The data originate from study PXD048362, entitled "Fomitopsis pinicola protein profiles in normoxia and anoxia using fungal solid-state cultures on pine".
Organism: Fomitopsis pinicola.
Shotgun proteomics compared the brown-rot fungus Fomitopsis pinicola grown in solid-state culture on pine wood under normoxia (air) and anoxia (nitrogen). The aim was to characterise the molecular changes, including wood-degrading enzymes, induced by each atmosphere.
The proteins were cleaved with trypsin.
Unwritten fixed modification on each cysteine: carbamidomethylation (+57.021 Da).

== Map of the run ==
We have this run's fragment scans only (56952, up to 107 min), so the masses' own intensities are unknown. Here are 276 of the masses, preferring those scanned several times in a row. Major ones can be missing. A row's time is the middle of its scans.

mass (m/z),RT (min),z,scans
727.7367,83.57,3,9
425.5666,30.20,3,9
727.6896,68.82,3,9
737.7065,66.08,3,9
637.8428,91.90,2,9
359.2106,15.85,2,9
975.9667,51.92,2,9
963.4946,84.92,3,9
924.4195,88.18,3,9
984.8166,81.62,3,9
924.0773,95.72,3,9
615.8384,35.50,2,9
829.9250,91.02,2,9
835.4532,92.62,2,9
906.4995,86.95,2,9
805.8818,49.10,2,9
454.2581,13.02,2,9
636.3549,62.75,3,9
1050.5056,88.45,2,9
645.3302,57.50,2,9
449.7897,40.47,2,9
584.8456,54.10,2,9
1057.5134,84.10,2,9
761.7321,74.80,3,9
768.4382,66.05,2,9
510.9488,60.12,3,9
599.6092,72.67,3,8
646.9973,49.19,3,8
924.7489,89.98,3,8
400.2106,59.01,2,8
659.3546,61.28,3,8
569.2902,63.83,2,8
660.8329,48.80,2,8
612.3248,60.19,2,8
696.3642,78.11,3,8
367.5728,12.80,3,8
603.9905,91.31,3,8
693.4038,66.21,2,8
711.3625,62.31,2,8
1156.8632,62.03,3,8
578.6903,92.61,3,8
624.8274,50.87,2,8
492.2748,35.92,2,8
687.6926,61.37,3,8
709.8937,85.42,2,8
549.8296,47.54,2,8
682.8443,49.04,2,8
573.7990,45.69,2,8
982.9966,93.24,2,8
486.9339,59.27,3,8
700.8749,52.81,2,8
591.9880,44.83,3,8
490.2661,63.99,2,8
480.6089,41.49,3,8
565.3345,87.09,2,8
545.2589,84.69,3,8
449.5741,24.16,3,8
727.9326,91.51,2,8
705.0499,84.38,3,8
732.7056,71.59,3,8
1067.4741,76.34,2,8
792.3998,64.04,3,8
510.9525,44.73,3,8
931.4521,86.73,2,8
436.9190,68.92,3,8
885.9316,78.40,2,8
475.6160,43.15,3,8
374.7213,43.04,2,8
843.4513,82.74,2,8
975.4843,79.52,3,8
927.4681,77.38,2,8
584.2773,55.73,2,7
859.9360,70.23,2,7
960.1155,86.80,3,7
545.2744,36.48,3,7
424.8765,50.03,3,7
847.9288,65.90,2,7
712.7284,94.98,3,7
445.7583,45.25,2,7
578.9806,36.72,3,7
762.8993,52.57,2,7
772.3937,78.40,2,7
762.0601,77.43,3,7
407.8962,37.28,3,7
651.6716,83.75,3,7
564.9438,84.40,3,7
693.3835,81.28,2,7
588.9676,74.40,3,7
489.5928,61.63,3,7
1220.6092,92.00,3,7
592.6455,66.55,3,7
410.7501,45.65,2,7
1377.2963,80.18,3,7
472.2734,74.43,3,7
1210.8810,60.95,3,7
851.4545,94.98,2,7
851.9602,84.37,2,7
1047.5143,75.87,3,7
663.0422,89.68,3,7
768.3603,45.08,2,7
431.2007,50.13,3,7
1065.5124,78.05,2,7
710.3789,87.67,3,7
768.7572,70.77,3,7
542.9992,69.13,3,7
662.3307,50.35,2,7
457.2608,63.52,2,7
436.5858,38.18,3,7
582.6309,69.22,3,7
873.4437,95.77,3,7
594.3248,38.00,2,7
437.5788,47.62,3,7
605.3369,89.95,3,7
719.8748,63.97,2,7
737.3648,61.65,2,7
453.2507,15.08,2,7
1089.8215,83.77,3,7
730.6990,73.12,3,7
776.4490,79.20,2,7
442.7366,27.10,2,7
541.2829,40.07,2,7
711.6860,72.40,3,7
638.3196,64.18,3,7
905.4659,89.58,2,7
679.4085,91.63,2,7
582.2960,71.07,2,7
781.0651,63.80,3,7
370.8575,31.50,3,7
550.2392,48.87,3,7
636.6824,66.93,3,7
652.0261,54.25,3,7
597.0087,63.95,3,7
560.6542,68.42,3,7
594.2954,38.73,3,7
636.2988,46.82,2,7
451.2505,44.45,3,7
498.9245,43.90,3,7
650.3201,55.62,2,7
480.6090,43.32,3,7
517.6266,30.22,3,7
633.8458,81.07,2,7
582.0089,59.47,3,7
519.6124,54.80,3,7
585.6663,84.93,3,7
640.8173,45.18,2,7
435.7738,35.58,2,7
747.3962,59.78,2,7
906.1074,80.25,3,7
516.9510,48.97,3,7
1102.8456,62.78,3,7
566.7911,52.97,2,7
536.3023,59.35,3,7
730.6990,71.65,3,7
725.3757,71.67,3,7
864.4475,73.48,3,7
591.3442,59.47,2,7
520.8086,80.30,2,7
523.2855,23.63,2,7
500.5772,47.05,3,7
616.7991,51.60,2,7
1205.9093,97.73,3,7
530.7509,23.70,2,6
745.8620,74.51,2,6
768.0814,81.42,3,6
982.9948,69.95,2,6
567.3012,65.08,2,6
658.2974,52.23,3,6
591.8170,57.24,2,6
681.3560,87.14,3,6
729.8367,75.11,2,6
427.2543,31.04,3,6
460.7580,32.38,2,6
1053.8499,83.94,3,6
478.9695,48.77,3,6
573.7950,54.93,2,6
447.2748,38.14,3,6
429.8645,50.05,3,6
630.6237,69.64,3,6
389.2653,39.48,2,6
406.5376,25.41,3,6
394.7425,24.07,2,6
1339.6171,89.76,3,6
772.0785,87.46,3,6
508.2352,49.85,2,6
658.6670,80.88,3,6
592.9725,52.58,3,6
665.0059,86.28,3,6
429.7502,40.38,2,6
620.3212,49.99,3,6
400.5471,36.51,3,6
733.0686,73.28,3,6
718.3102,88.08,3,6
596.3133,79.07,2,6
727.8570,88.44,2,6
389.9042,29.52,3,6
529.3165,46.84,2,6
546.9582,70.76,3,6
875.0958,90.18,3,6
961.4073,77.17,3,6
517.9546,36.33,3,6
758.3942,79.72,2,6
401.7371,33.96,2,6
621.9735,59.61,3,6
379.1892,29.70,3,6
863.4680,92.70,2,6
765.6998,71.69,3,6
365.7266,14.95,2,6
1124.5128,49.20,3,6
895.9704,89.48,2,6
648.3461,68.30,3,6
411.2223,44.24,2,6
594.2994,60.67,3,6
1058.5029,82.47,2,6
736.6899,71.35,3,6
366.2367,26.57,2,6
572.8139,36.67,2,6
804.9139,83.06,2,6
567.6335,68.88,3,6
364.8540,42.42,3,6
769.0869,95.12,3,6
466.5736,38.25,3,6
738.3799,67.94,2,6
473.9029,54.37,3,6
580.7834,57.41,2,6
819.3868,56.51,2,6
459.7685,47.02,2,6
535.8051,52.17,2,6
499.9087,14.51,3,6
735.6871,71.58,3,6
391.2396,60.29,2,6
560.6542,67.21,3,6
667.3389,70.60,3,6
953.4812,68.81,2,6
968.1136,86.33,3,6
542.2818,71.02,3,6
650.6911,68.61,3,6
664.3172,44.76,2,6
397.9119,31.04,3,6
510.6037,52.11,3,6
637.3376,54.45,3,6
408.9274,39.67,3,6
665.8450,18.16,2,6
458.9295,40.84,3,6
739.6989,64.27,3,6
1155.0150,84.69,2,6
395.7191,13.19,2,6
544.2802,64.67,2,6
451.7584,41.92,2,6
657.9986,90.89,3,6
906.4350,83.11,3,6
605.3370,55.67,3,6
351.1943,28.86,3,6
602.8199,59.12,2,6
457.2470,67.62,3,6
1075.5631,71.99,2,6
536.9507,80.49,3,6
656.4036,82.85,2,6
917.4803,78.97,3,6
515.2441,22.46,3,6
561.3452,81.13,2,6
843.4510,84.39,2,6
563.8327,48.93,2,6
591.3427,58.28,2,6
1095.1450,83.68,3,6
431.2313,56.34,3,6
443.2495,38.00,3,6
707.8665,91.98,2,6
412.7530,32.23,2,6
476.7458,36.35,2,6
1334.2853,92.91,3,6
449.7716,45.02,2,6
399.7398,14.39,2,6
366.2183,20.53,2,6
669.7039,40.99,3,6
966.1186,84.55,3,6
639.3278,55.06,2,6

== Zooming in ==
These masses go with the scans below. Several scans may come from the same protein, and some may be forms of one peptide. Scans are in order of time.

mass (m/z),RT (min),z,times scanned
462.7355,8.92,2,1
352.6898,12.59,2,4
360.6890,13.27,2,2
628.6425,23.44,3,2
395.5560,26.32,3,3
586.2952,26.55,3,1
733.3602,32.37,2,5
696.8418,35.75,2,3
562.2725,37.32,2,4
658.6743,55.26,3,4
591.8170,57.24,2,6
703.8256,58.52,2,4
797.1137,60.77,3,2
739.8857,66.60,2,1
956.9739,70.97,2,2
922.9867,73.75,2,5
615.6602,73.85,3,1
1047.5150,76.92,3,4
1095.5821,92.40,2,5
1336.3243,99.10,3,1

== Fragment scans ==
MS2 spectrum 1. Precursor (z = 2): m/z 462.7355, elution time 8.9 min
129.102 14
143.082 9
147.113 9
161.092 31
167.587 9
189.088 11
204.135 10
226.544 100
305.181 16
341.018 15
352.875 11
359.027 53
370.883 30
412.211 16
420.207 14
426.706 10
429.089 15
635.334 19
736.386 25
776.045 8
Fragment ions:
- 147.113: y1
- 204.135: y2
- 305.181: y3
- 420.207: y4
- 635.334: y6
- 736.386: y7
- 412.211: y8++
- 189.088: b2
- 129.102: y1-H2O
- 161.092: a2
Assignment: TSTSKDTGK
Confidence in the match: 0.99

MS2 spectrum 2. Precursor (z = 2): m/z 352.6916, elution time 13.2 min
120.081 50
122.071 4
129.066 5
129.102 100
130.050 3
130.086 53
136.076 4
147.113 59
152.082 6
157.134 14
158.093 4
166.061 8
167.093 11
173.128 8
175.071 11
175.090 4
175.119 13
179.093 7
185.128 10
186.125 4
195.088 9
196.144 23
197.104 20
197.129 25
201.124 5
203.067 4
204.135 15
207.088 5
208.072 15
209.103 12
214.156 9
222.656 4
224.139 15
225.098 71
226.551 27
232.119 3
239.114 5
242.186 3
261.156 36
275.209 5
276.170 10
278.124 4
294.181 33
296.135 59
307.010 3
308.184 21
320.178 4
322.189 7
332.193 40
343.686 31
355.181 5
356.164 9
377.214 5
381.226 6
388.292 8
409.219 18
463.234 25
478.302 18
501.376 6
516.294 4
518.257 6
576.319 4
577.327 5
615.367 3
Fragment ions:
- 147.113: y1
- 204.135: y2
- 261.156: y3
- 332.193: y4
- 463.234: y5
- 232.119: y5++
- 576.319: y6
- 129.102: y1-H2O
- 130.086: y1-NH3
- 186.125: y2-H2O
- 224.139: b2-H2O
- 355.181: b3-H2O
- 356.164: b3-NH3
- 214.156: a2
- 343.686: precursor-H2O++
Assignment: QLMAGGK
Confidence in the match: 0.99

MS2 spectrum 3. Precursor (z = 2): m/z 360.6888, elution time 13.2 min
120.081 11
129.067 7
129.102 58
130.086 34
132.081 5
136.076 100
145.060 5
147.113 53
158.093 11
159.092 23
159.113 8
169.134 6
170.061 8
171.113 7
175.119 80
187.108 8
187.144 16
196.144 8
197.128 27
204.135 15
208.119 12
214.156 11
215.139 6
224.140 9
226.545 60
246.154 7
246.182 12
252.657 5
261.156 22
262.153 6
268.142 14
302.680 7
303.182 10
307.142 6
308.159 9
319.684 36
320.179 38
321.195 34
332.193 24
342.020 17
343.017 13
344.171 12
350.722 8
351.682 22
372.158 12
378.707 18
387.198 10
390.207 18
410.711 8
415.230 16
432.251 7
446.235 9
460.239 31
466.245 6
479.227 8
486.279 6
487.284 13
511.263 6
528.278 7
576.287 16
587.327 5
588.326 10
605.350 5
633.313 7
Against scan 2, the neutral mass is about 15.99 Da heavier. The peaks in common include that scan's y1, y2, y3 and y4. Moved by the same mass: that scan's y5 to 479.227.
Fragment ions:
- 147.113: y1
- 204.135: y2
- 261.156: y3
- 332.193: y4
- 479.227: y5
- 129.102: y1-H2O
- 130.086: y1-NH3
- 187.108: y2-NH3
- 415.230: y5-CH4SO
- 224.140: b2-H2O
- 372.158: b3-NH3
- 214.156: a2
- 351.682: precursor-H2O++
Assignment: QLM[Oxidation]AGGK
Confidence in the match: 0.99

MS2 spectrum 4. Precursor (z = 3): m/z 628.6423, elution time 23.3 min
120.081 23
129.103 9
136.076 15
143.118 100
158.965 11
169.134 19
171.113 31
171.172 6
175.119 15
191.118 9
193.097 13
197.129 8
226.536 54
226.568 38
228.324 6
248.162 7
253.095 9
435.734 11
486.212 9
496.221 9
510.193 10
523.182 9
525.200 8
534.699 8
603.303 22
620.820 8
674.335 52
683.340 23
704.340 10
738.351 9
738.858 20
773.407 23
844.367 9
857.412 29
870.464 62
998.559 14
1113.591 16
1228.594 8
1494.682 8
Fragment ions:
- 175.119: y1
- 603.303: y4
- 674.335: y5
- 773.407: y6
- 870.464: y7
- 435.734: y7++
- 998.559: y8
- 1113.591: y9
- 1228.594: y10
- 683.340: y11++
- 857.412: y14++
- 171.113: b2
- 738.858: y12-NH3++
- 143.118: a2
- 169.134: int(PV-CO)
- 197.129: int(PV)
- 253.095: int(HD)
- 486.212: int(GYQH)
- 136.076: immonium Y
Assignment: AVGYQHDDKPVAWNQR
Confidence in the match: 0.99

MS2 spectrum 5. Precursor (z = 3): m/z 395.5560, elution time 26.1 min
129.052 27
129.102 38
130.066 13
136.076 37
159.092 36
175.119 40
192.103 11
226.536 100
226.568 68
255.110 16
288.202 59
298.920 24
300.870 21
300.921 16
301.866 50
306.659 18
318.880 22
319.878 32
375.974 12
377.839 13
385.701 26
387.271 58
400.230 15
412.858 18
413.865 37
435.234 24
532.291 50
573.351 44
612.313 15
Fragment ions:
- 175.119: y1
- 288.202: y2
- 387.271: y3
- 573.351: y4
- 400.230: b3
- 612.313: b5
- 306.659: b5++
- 255.110: b2-NH3
- 192.103: b3-NH3++
- 159.092: immonium W
Assignment: DRKPDWVIR
Confidence in the match: 0.99

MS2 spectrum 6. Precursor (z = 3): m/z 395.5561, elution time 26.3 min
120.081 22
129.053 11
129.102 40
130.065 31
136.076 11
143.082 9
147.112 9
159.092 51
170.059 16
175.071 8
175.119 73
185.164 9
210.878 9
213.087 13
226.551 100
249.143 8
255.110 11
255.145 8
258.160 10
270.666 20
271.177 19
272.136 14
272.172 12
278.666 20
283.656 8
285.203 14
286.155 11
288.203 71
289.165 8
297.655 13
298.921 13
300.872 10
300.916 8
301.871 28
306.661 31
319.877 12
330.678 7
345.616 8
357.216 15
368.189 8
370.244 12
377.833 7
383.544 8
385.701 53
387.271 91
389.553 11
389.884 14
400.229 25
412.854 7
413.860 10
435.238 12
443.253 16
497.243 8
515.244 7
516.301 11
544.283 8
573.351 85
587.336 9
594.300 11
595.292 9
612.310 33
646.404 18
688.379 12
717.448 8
Same precursor as scan 5 and at about the same time. The peaks in common include that scan's b3, b5, b5++, y1, y2, y3 and y4.
Fragment ions:
- 175.119: y1
- 288.203: y2
- 387.271: y3
- 573.351: y4
- 688.379: y5
- 357.216: y8+++
- 272.136: b2
- 400.229: b3
- 249.143: b4++
- 612.310: b5
- 306.661: b5++
- 271.177: y2-NH3
- 370.244: y3-NH3
- 278.666: y4-NH3++
- 255.110: b2-NH3
- 594.300: b5-H2O
- 297.655: b5-H2O++
- 389.553: precursor-H2O+++
- 389.884: precursor-NH3+++
- 213.087: int(PD)
- 258.160: int(WV-CO)
- 285.203: int(RK)
- 286.155: int(WV)
- 159.092: immonium W
Assignment: DRKPDWVIR
Confidence in the match: 0.99

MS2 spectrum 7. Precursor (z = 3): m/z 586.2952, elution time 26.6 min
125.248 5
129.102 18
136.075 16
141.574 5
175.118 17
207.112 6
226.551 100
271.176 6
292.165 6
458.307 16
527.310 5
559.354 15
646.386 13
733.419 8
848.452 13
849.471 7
Fragment ions:
- 175.118: y1
- 458.307: y4
- 559.354: y5
- 646.386: y6
- 733.419: y7
- 848.452: y8
- 292.165: b2
- 271.176: y2-NH3
- 136.075: immonium Y
Assignment: YKSATGATEDSSTGLLR
Confidence in the match: 0.90

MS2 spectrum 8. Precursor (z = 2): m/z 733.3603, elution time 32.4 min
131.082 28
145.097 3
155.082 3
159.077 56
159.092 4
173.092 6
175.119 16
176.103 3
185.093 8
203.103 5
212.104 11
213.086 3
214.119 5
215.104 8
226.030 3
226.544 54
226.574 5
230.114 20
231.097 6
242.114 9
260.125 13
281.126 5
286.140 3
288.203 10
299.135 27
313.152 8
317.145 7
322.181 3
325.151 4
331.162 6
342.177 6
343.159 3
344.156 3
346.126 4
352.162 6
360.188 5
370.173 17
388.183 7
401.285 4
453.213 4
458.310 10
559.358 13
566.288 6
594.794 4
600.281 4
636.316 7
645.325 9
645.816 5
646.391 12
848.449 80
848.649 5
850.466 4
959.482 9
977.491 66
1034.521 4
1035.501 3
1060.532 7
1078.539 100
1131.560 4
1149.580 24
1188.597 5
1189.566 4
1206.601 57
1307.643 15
Relative to scan 7, the neutral mass is about 291.16 Da lighter. Recurring here: that scan's y1, y4, y5, y6 and y8.
Fragment ions:
- 175.119: y1
- 288.203: y2
- 401.285: y3
- 458.310: y4
- 559.358: y5
- 646.391: y6
- 848.449: y8
- 977.491: y9
- 1078.539: y10
- 1149.580: y11
- 1206.601: y12
- 1307.643: y13
- 159.077: b2
- 260.125: b3
- 317.145: b4
- 388.183: b5
- 959.482: y9-H2O
- 1060.532: y10-H2O
- 1131.560: y11-H2O
- 566.288: y11-H2O++
- 1188.597: y12-H2O
- 1189.566: y12-NH3
- 594.794: y12-H2O++
- 645.325: y13-H2O++
- 645.816: y13-NH3++
- 242.114: b3-H2O
- 299.135: b4-H2O
- 370.173: b5-H2O
- 131.082: a2
- 360.188: a5
- 145.097: int(AT-CO)
- 155.082: int(AT-H2O)
- 173.092: int(AT)
- 203.103: int(TE-CO)
- 212.104: int(ATG-H2O)
- 213.086: int(TE-H2O)
- 230.114: int(ATG)
- 231.097: int(TE)
- 331.162: int(TGAT)
- 346.126: int(TED)
Assignment: SATGATEDSSTGLLR
Confidence in the match: 0.99

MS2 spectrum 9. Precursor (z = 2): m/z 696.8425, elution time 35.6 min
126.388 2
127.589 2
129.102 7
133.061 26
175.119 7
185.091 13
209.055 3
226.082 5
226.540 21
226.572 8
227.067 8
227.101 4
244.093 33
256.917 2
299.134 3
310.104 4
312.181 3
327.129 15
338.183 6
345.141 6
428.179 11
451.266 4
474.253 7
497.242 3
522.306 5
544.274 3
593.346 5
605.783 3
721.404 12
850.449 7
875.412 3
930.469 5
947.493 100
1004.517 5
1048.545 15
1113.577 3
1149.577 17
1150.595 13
Fragment ions:
- 175.119: y1
- 338.183: y2
- 451.266: y3
- 522.306: y4
- 593.346: y5
- 721.404: y6
- 850.449: y7
- 947.493: y8
- 474.253: y8++
- 1048.545: y9
- 1149.577: y10
- 244.093: b2
- 345.141: b3
- 930.469: y8-NH3
- 226.082: b2-H2O
- 227.067: b2-NH3
- 327.129: b3-H2O
- 428.179: b4-H2O
- 227.101: int(PE)
Assignment: DQTTPEQAAIYR
Confidence in the match: 0.99

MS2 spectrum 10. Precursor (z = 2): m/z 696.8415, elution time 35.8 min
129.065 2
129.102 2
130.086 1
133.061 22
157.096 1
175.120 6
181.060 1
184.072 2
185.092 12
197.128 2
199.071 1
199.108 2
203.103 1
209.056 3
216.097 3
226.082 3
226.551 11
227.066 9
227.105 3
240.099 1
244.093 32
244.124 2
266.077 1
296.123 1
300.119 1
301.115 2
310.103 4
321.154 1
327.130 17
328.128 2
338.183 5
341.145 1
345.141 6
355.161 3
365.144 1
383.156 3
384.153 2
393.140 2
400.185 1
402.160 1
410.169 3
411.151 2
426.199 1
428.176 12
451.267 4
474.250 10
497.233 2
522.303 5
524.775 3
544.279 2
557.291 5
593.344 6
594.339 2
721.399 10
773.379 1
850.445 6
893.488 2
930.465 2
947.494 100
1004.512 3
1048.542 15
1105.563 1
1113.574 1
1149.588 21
Same precursor as scan 9 and at about the same time. Shared peaks include that scan's y4, y5, y6, y7, y8, y8++, y9 and y10.
Fragment ions:
- 175.120: y1
- 338.183: y2
- 451.267: y3
- 522.303: y4
- 593.344: y5
- 721.399: y6
- 850.445: y7
- 947.494: y8
- 474.250: y8++
- 1048.542: y9
- 524.775: y9++
- 1149.588: y10
- 244.093: b2
- 345.141: b3
- 321.154: y2-NH3
- 930.465: y8-NH3
- 226.082: b2-H2O
- 227.066: b2-NH3
- 327.130: b3-H2O
- 428.176: b4-H2O
- 216.097: a2
- 185.092: int(TT-H2O)
- 199.108: int(TP)
- 203.103: int(TT)
- 355.161: int(PEQ)
- 400.185: int(EQAA)
- 426.199: int(PEQA)
- 497.233: int(PEQAA)
Assignment: DQTTPEQAAIYR
Confidence in the match: 0.99

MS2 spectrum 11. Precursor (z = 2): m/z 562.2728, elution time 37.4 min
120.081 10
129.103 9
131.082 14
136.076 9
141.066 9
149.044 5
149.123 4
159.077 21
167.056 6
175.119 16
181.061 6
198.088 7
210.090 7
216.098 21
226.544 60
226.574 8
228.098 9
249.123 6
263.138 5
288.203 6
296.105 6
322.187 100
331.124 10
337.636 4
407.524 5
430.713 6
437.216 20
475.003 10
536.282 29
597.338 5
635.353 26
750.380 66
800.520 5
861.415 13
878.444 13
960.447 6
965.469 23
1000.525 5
Fragment ions:
- 175.119: y1
- 322.187: y2
- 437.216: y3
- 536.282: y4
- 635.353: y5
- 750.380: y6
- 878.444: y7
- 965.469: y8
- 159.077: b2
- 861.415: y7-NH3
- 430.713: y7-H2O++
- 141.066: b2-H2O
- 228.098: b3-H2O
- 131.082: a2
- 198.088: int(SQ-H2O)
- 216.098: int(SQ)
- 331.124: int(SQD)
- 120.081: immonium F
Assignment: GTSQDVVDFR
Confidence in the match: 0.99

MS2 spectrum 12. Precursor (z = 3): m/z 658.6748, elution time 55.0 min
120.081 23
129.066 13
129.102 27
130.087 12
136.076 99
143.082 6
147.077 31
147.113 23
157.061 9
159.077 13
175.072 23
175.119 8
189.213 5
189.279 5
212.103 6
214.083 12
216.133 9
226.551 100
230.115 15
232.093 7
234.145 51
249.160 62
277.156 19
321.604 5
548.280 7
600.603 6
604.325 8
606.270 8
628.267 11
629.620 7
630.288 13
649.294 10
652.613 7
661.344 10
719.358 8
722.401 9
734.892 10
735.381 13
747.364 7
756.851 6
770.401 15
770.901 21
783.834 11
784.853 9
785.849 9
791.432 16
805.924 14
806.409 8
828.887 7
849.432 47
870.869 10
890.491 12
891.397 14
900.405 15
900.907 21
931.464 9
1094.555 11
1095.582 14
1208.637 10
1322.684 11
Fragment ions:
- 147.113: y1
- 234.145: y2
- 1094.555: y11
- 604.325: y12++
- 661.344: y13++
- 734.892: y14++
- 770.401: y15++
- 805.924: y16++
- 849.432: y17++
- 277.156: b2
- 129.102: y1-H2O
- 130.087: y1-NH3
- 216.133: y2-H2O
- 249.160: a2
- 129.066: int(GA)
- 143.082: int(AA)
- 147.077: int(SS-CO)
- 157.061: int(SS-H2O)
- 159.077: int(SA)
- 175.072: int(SS)
- 212.103: int(SAA-H2O)
- 214.083: int(GSS-H2O)
- 230.115: int(SAA)
- 232.093: int(GSS)
- 120.081: immonium F
- 136.076: immonium Y
- 770.901: y15++ 13C
Assignment: LYSAAFNLGARPTGSSFSK
Confidence in the match: 0.99

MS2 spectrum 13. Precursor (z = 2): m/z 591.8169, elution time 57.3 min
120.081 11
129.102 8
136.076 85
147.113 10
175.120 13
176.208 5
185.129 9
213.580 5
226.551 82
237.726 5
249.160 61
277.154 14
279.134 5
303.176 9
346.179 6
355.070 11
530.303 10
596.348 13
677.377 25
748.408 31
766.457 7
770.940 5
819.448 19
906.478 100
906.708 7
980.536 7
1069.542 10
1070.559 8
Fragment ions:
- 175.120: y1
- 303.176: y3
- 530.303: y5
- 677.377: y6
- 748.408: y7
- 819.448: y8
- 906.478: y9
- 1069.542: y10
- 277.154: b2
- 346.179: b3-H2O
- 249.160: a2
- 120.081: immonium F
- 136.076: immonium Y
Assignment: LYSAAFNLGAR
Confidence in the match: 0.99

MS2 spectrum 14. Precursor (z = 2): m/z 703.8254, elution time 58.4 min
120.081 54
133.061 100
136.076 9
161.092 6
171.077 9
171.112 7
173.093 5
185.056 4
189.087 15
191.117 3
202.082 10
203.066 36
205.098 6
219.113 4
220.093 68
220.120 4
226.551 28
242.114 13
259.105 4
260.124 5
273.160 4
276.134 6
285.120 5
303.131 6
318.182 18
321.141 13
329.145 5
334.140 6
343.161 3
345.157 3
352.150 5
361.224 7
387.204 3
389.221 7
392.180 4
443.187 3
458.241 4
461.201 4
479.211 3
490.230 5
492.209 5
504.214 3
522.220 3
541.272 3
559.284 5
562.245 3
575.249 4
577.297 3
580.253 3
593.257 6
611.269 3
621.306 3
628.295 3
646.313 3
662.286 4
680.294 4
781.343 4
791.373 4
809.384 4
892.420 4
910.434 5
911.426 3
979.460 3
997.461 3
Fragment ions:
- 133.061: y1
- 220.093: y2
- 321.141: y3
- 392.180: y4
- 479.211: y5
- 580.253: y6
- 171.112: b2
- 318.182: b3
- 389.221: b4
- 577.297: b6
- 202.082: y2-H2O
- 203.066: y2-NH3
- 303.131: y3-H2O
- 461.201: y5-H2O
- 562.245: y6-H2O
- 458.241: b5-H2O
- 559.284: b6-H2O
- 646.313: b7-H2O
- 809.384: b8-H2O
- 910.434: b9-H2O
- 997.461: b10-H2O
- 361.224: a4
- 161.092: int(ST-CO)
- 171.077: int(ST-H2O)
- 173.093: int(AT)
- 189.087: int(ST)
- 191.117: int(FA-CO)
- 205.098: int(GF)
- 219.113: int(FA)
- 242.114: int(AST-H2O)
- 260.124: int(AST)
- 276.134: int(GFA)
- 334.140: int(TSY-H2O)
- 352.150: int(TSY)
- 120.081: immonium F
- 136.076: immonium Y
Assignment: LGFASTSYTSATSN
Confidence in the match: 0.99

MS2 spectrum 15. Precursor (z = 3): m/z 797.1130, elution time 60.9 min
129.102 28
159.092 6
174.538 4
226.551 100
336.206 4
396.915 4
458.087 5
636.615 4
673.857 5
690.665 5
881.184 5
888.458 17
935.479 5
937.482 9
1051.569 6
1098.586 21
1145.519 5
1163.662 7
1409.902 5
Fragment ions:
- 888.458: y9
- 1098.586: y11
- 336.206: b3
- 937.482: b9
- 1163.662: b11
- 129.102: y1-H2O
- 159.092: immonium W
Assignment: VVHGSQSIEILKPLPAVSGSGWK
Confidence in the match: 0.60

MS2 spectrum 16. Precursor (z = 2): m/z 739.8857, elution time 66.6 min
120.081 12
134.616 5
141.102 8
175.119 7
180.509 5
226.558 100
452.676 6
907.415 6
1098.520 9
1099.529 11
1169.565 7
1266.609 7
Fragment ions:
- 175.119: y1
- 1098.520: y8
- 1169.565: y9
- 1266.609: y10
- 120.081: immonium F
- 1099.529: y8 13C
Assignment: LVPAYDQFIQER
Confidence in the match: 0.90

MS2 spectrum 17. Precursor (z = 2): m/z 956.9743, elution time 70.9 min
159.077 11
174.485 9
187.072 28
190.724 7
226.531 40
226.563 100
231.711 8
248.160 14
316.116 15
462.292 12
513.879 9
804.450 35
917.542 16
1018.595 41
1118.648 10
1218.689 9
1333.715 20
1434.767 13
Fragment ions:
- 248.160: y2
- 462.292: y4
- 804.450: y8
- 917.542: y9
- 1018.595: y10
- 1218.689: y12
- 1333.715: y13
- 1434.767: y14
- 187.072: b2
- 316.116: b3
- 159.077: a2
Assignment: GEEYTDTVTLGDGLTITK
Confidence in the match: 0.99

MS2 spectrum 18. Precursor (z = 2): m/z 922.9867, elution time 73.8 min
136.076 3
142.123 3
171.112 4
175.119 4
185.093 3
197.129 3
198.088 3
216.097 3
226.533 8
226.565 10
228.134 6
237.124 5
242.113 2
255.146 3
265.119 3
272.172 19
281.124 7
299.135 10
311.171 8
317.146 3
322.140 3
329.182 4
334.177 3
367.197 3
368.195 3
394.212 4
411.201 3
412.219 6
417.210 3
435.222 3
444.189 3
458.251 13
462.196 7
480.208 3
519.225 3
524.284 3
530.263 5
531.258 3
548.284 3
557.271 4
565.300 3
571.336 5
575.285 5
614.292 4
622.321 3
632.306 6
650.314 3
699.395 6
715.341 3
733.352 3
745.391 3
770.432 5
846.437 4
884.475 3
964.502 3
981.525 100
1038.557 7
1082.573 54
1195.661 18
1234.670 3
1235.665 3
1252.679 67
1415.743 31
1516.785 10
Fragment ions:
- 175.119: y1
- 272.172: y2
- 458.251: y3
- 571.336: y4
- 699.395: y5
- 770.432: y6
- 884.475: y7
- 981.525: y8
- 1082.573: y9
- 1195.661: y10
- 1252.679: y11
- 1415.743: y12
- 1516.785: y13
- 171.112: b2
- 228.134: b3
- 329.182: b4
- 650.314: b7
- 255.146: y2-NH3
- 964.502: y8-NH3
- 1234.670: y11-H2O
- 1235.665: y11-NH3
- 311.171: b4-H2O
- 412.219: b5-H2O
- 575.285: b6-H2O
- 632.306: b7-H2O
- 745.391: b8-H2O
- 846.437: b9-H2O
- 622.321: a7
- 198.088: int(GGT-H2O)
- 216.097: int(GGT)
- 237.124: int(TY-CO)
- 265.119: int(TY)
- 317.146: int(GGTT)
- 322.140: int(TYG)
- 334.177: int(YGL)
- 411.201: int(PNAQ)
- 435.222: int(TYGL)
- 524.284: int(PNAQI)
- 136.076: immonium Y
Assignment: IGGTTYGLTPNAQIWPR
Confidence in the match: 0.99

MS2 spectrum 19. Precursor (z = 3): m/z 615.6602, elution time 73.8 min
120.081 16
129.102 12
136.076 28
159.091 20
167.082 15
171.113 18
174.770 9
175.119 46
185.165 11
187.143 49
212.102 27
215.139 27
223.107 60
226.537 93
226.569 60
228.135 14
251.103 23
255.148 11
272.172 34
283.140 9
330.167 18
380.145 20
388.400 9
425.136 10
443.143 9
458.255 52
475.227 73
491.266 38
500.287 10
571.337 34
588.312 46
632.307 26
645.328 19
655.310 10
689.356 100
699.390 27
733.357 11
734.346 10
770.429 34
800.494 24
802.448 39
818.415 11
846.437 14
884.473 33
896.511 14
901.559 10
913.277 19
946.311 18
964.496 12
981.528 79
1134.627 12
The same neutral mass as scan 18, at another charge and at about the same time. Shared peaks include that scan's y1, y2, y3, y4, y5, y6, y7 and y8.
Fragment ions:
- 175.119: y1
- 272.172: y2
- 458.255: y3
- 571.337: y4
- 699.390: y5
- 770.429: y6
- 884.473: y7
- 981.528: y8
- 491.266: y8++
- 171.113: b2
- 228.135: b3
- 255.148: y2-NH3
- 964.496: y8-NH3
- 632.307: b7-H2O
- 846.437: b9-H2O
- 283.140: int(PNA)
- 136.076: immonium Y
- 159.091: immonium W
Assignment: IGGTTYGLTPNAQIWPR
Confidence in the match: 0.99

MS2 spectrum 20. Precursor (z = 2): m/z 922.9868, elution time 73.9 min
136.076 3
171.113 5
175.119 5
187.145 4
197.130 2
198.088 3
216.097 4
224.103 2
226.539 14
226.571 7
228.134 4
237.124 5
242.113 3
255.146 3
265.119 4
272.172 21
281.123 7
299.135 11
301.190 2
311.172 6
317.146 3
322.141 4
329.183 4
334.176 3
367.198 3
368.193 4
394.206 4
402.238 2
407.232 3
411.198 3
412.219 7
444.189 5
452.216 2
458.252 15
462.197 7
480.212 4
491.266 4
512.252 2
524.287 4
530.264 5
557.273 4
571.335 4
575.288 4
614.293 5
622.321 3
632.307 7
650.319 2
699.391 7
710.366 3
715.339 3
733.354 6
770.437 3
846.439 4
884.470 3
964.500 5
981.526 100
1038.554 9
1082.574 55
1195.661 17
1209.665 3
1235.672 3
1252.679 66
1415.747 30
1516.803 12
The same precursor as scan 18 and at about the same time. Shared peaks include that scan's y6, y7, y8, y9, y10, y11, y12 and y13.
Fragment ions:
- 175.119: y1
- 272.172: y2
- 458.252: y3
- 571.335: y4
- 699.391: y5
- 770.437: y6
- 884.470: y7
- 981.526: y8
- 491.266: y8++
- 1082.574: y9
- 1195.661: y10
- 1252.679: y11
- 1415.747: y12
- 1516.803: y13
- 171.113: b2
- 228.134: b3
- 329.183: b4
- 650.319: b7
- 255.146: y2-NH3
- 964.500: y8-NH3
- 1235.672: y11-NH3
- 311.172: b4-H2O
- 412.219: b5-H2O
- 575.288: b6-H2O
- 632.307: b7-H2O
- 846.439: b9-H2O
- 301.190: a4
- 622.321: a7
- 198.088: int(GGT-H2O)
- 216.097: int(GGT)
- 237.124: int(TY-CO)
- 265.119: int(TY)
- 317.146: int(GGTT)
- 322.141: int(TYG)
- 334.176: int(YGL)
- 411.198: int(PNAQ)
- 524.287: int(PNAQI)
- 710.366: int(PNAQIW)
- 136.076: immonium Y
Assignment: IGGTTYGLTPNAQIWPR
Confidence in the match: 0.99

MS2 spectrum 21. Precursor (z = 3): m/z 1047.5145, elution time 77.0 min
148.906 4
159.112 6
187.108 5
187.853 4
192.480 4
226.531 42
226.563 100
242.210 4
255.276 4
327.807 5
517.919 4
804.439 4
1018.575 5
Fragment ions:
- 804.439: y8
- 1018.575: y10
- 187.108: b2
- 159.112: a2
Assignment: SVSVTYGSGSFRGEEYTDTVTLGDGLTITK
Confidence in the match: 0.60

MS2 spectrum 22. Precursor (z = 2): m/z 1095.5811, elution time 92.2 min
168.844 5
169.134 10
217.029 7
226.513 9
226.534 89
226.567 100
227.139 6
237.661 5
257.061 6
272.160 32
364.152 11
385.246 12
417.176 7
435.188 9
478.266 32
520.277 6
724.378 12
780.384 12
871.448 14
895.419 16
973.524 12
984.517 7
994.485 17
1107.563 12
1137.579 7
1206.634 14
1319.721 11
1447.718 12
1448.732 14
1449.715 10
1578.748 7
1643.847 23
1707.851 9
Fragment ions:
- 478.266: y4
- 780.384: y8
- 895.419: y9
- 994.485: y10
- 1107.563: y11
- 1206.634: y12
- 1319.721: y13
- 272.160: b3
- 385.246: b4
- 871.448: b8
- 984.517: b9
- 724.378: b7-H2O
Assignment: TGLLVEEEIVLVDGSGTPYAK
Confidence in the match: 0.90

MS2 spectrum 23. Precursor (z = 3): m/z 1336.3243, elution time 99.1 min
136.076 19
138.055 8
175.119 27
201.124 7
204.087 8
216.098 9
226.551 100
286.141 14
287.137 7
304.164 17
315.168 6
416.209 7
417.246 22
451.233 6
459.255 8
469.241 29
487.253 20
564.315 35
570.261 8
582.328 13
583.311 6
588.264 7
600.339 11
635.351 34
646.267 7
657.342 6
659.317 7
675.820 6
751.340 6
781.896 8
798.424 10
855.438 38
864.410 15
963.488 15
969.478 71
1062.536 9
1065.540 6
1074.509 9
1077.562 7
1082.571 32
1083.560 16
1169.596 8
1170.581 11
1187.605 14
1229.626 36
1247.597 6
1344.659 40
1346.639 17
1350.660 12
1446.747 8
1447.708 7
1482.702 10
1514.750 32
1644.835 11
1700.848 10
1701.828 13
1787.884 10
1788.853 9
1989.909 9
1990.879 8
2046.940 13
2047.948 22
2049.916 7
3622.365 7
Fragment ions:
- 175.119: y1
- 304.164: y2
- 417.246: y3
- 564.315: y4
- 635.351: y5
- 798.424: y6
- 855.438: y7
- 969.478: y8
- 1082.571: y9
- 1229.626: y10
- 1344.659: y11
- 1514.750: y13
- 1700.848: y15
- 1787.884: y16
- 1989.909: y18
- 2046.940: y19
- 201.124: b2
- 315.168: b3
- 416.209: b4
- 487.253: b5
- 600.339: b6
- 1074.509: b12
- 1187.605: b13
- 1350.660: b14
- 287.137: y2-NH3
- 1065.540: y9-NH3
- 469.241: b5-H2O
- 582.328: b6-H2O
- 583.311: b6-NH3
- 1169.596: b13-H2O
- 1170.581: b13-NH3
- 1644.835: b17-NH3
- 459.255: a5
- 216.098: int(NT)
- 286.141: int(VAD)
- 136.076: immonium Y
- 2047.948: y19 13C
Assignment: SLNTAIGGSASDIYLVVADIGSDSGEGLDFINGYAFLER
Confidence in the match: 0.99

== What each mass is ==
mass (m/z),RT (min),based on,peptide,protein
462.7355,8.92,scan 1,TSTSKDTGK,Peptidase A1 domain-containing protein (S8G0A7)
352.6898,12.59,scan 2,QLMAGGK,Uncharacterized protein (S8DQ12)
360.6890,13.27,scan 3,QLM[Oxidation]AGGK,Uncharacterized protein (S8DQ12)
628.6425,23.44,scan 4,AVGYQHDDKPVAWNQR,Uncharacterized protein (S8DQ12)
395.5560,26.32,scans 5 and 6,DRKPDWVIR,Uncharacterized protein (S8DQ12)
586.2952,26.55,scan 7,YKSATGATEDSSTGLLR,Peptidase A1 domain-containing protein (S8G0A7)
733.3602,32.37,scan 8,SATGATEDSSTGLLR,Peptidase A1 domain-containing protein (S8G0A7)
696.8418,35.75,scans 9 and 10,DQTTPEQAAIYR,Uncharacterized protein (S8DQ12)
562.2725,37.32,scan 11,GTSQDVVDFR,a variant or close relative of Uncharacterized protein (S8DQ12)
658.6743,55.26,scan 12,LYSAAFNLGARPTGSSFSK,Uncharacterized protein (S8DQ12)
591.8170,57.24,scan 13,LYSAAFNLGAR,Uncharacterized protein (S8DQ12)
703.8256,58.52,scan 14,LGFASTSYTSATSN,Peptidase A1 domain-containing protein (S8G0A7)
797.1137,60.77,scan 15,VVHGSQSIEILKPLPAVSGSGWK (uncertain),"Uncharacterized protein (S8DQ12), if the peptide is right"
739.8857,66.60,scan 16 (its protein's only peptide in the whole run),LVPAYDQFIQER,ERB1 (rests on one peptide)
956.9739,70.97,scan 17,GEEYTDTVTLGDGLTITK,Peptidase A1 domain-containing protein (S8G0A7)
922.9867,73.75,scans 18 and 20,IGGTTYGLTPNAQIWPR,Peptidase A1 domain-containing protein (S8G0A7)
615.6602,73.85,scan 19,IGGTTYGLTPNAQIWPR,Peptidase A1 domain-containing protein (S8G0A7)
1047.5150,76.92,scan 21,SVSVTYGSGSFRGEEYTDTVTLGDGLTITK (uncertain),"Peptidase A1 domain-containing protein (S8G0A7), if the peptide is right"
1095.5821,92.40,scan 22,TGLLVEEEIVLVDGSGTPYAK,Uncharacterized protein (S8DQ12)
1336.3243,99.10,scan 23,SLNTAIGGSASDIYLVVADIGSDSGEGLDFINGYAFLER,Peptidase A1 domain-containing protein (S8G0A7)

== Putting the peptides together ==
- Scans 1, 7, 8, 14, 17, 18, 19, 20 and 23: 7 peptides of Peptidase A1 domain-containing protein (FOMPIDRAFT_1022024, S8G0A7, Fomitopsis schrenkii). These scans cover residues 116-124, 137-154, 294-310, 326-381 and 393-406 of its 406 residues. Scan 21 may belong here too.
- Scans 2, 3, 4, 5, 6, 9, 10, 11, 12, 13 and 22: 8 peptides of Uncharacterized protein (FOMPIDRAFT_1026592, S8DQ12, Fomitopsis schrenkii) or of its close relatives. Scan 15 may belong here too.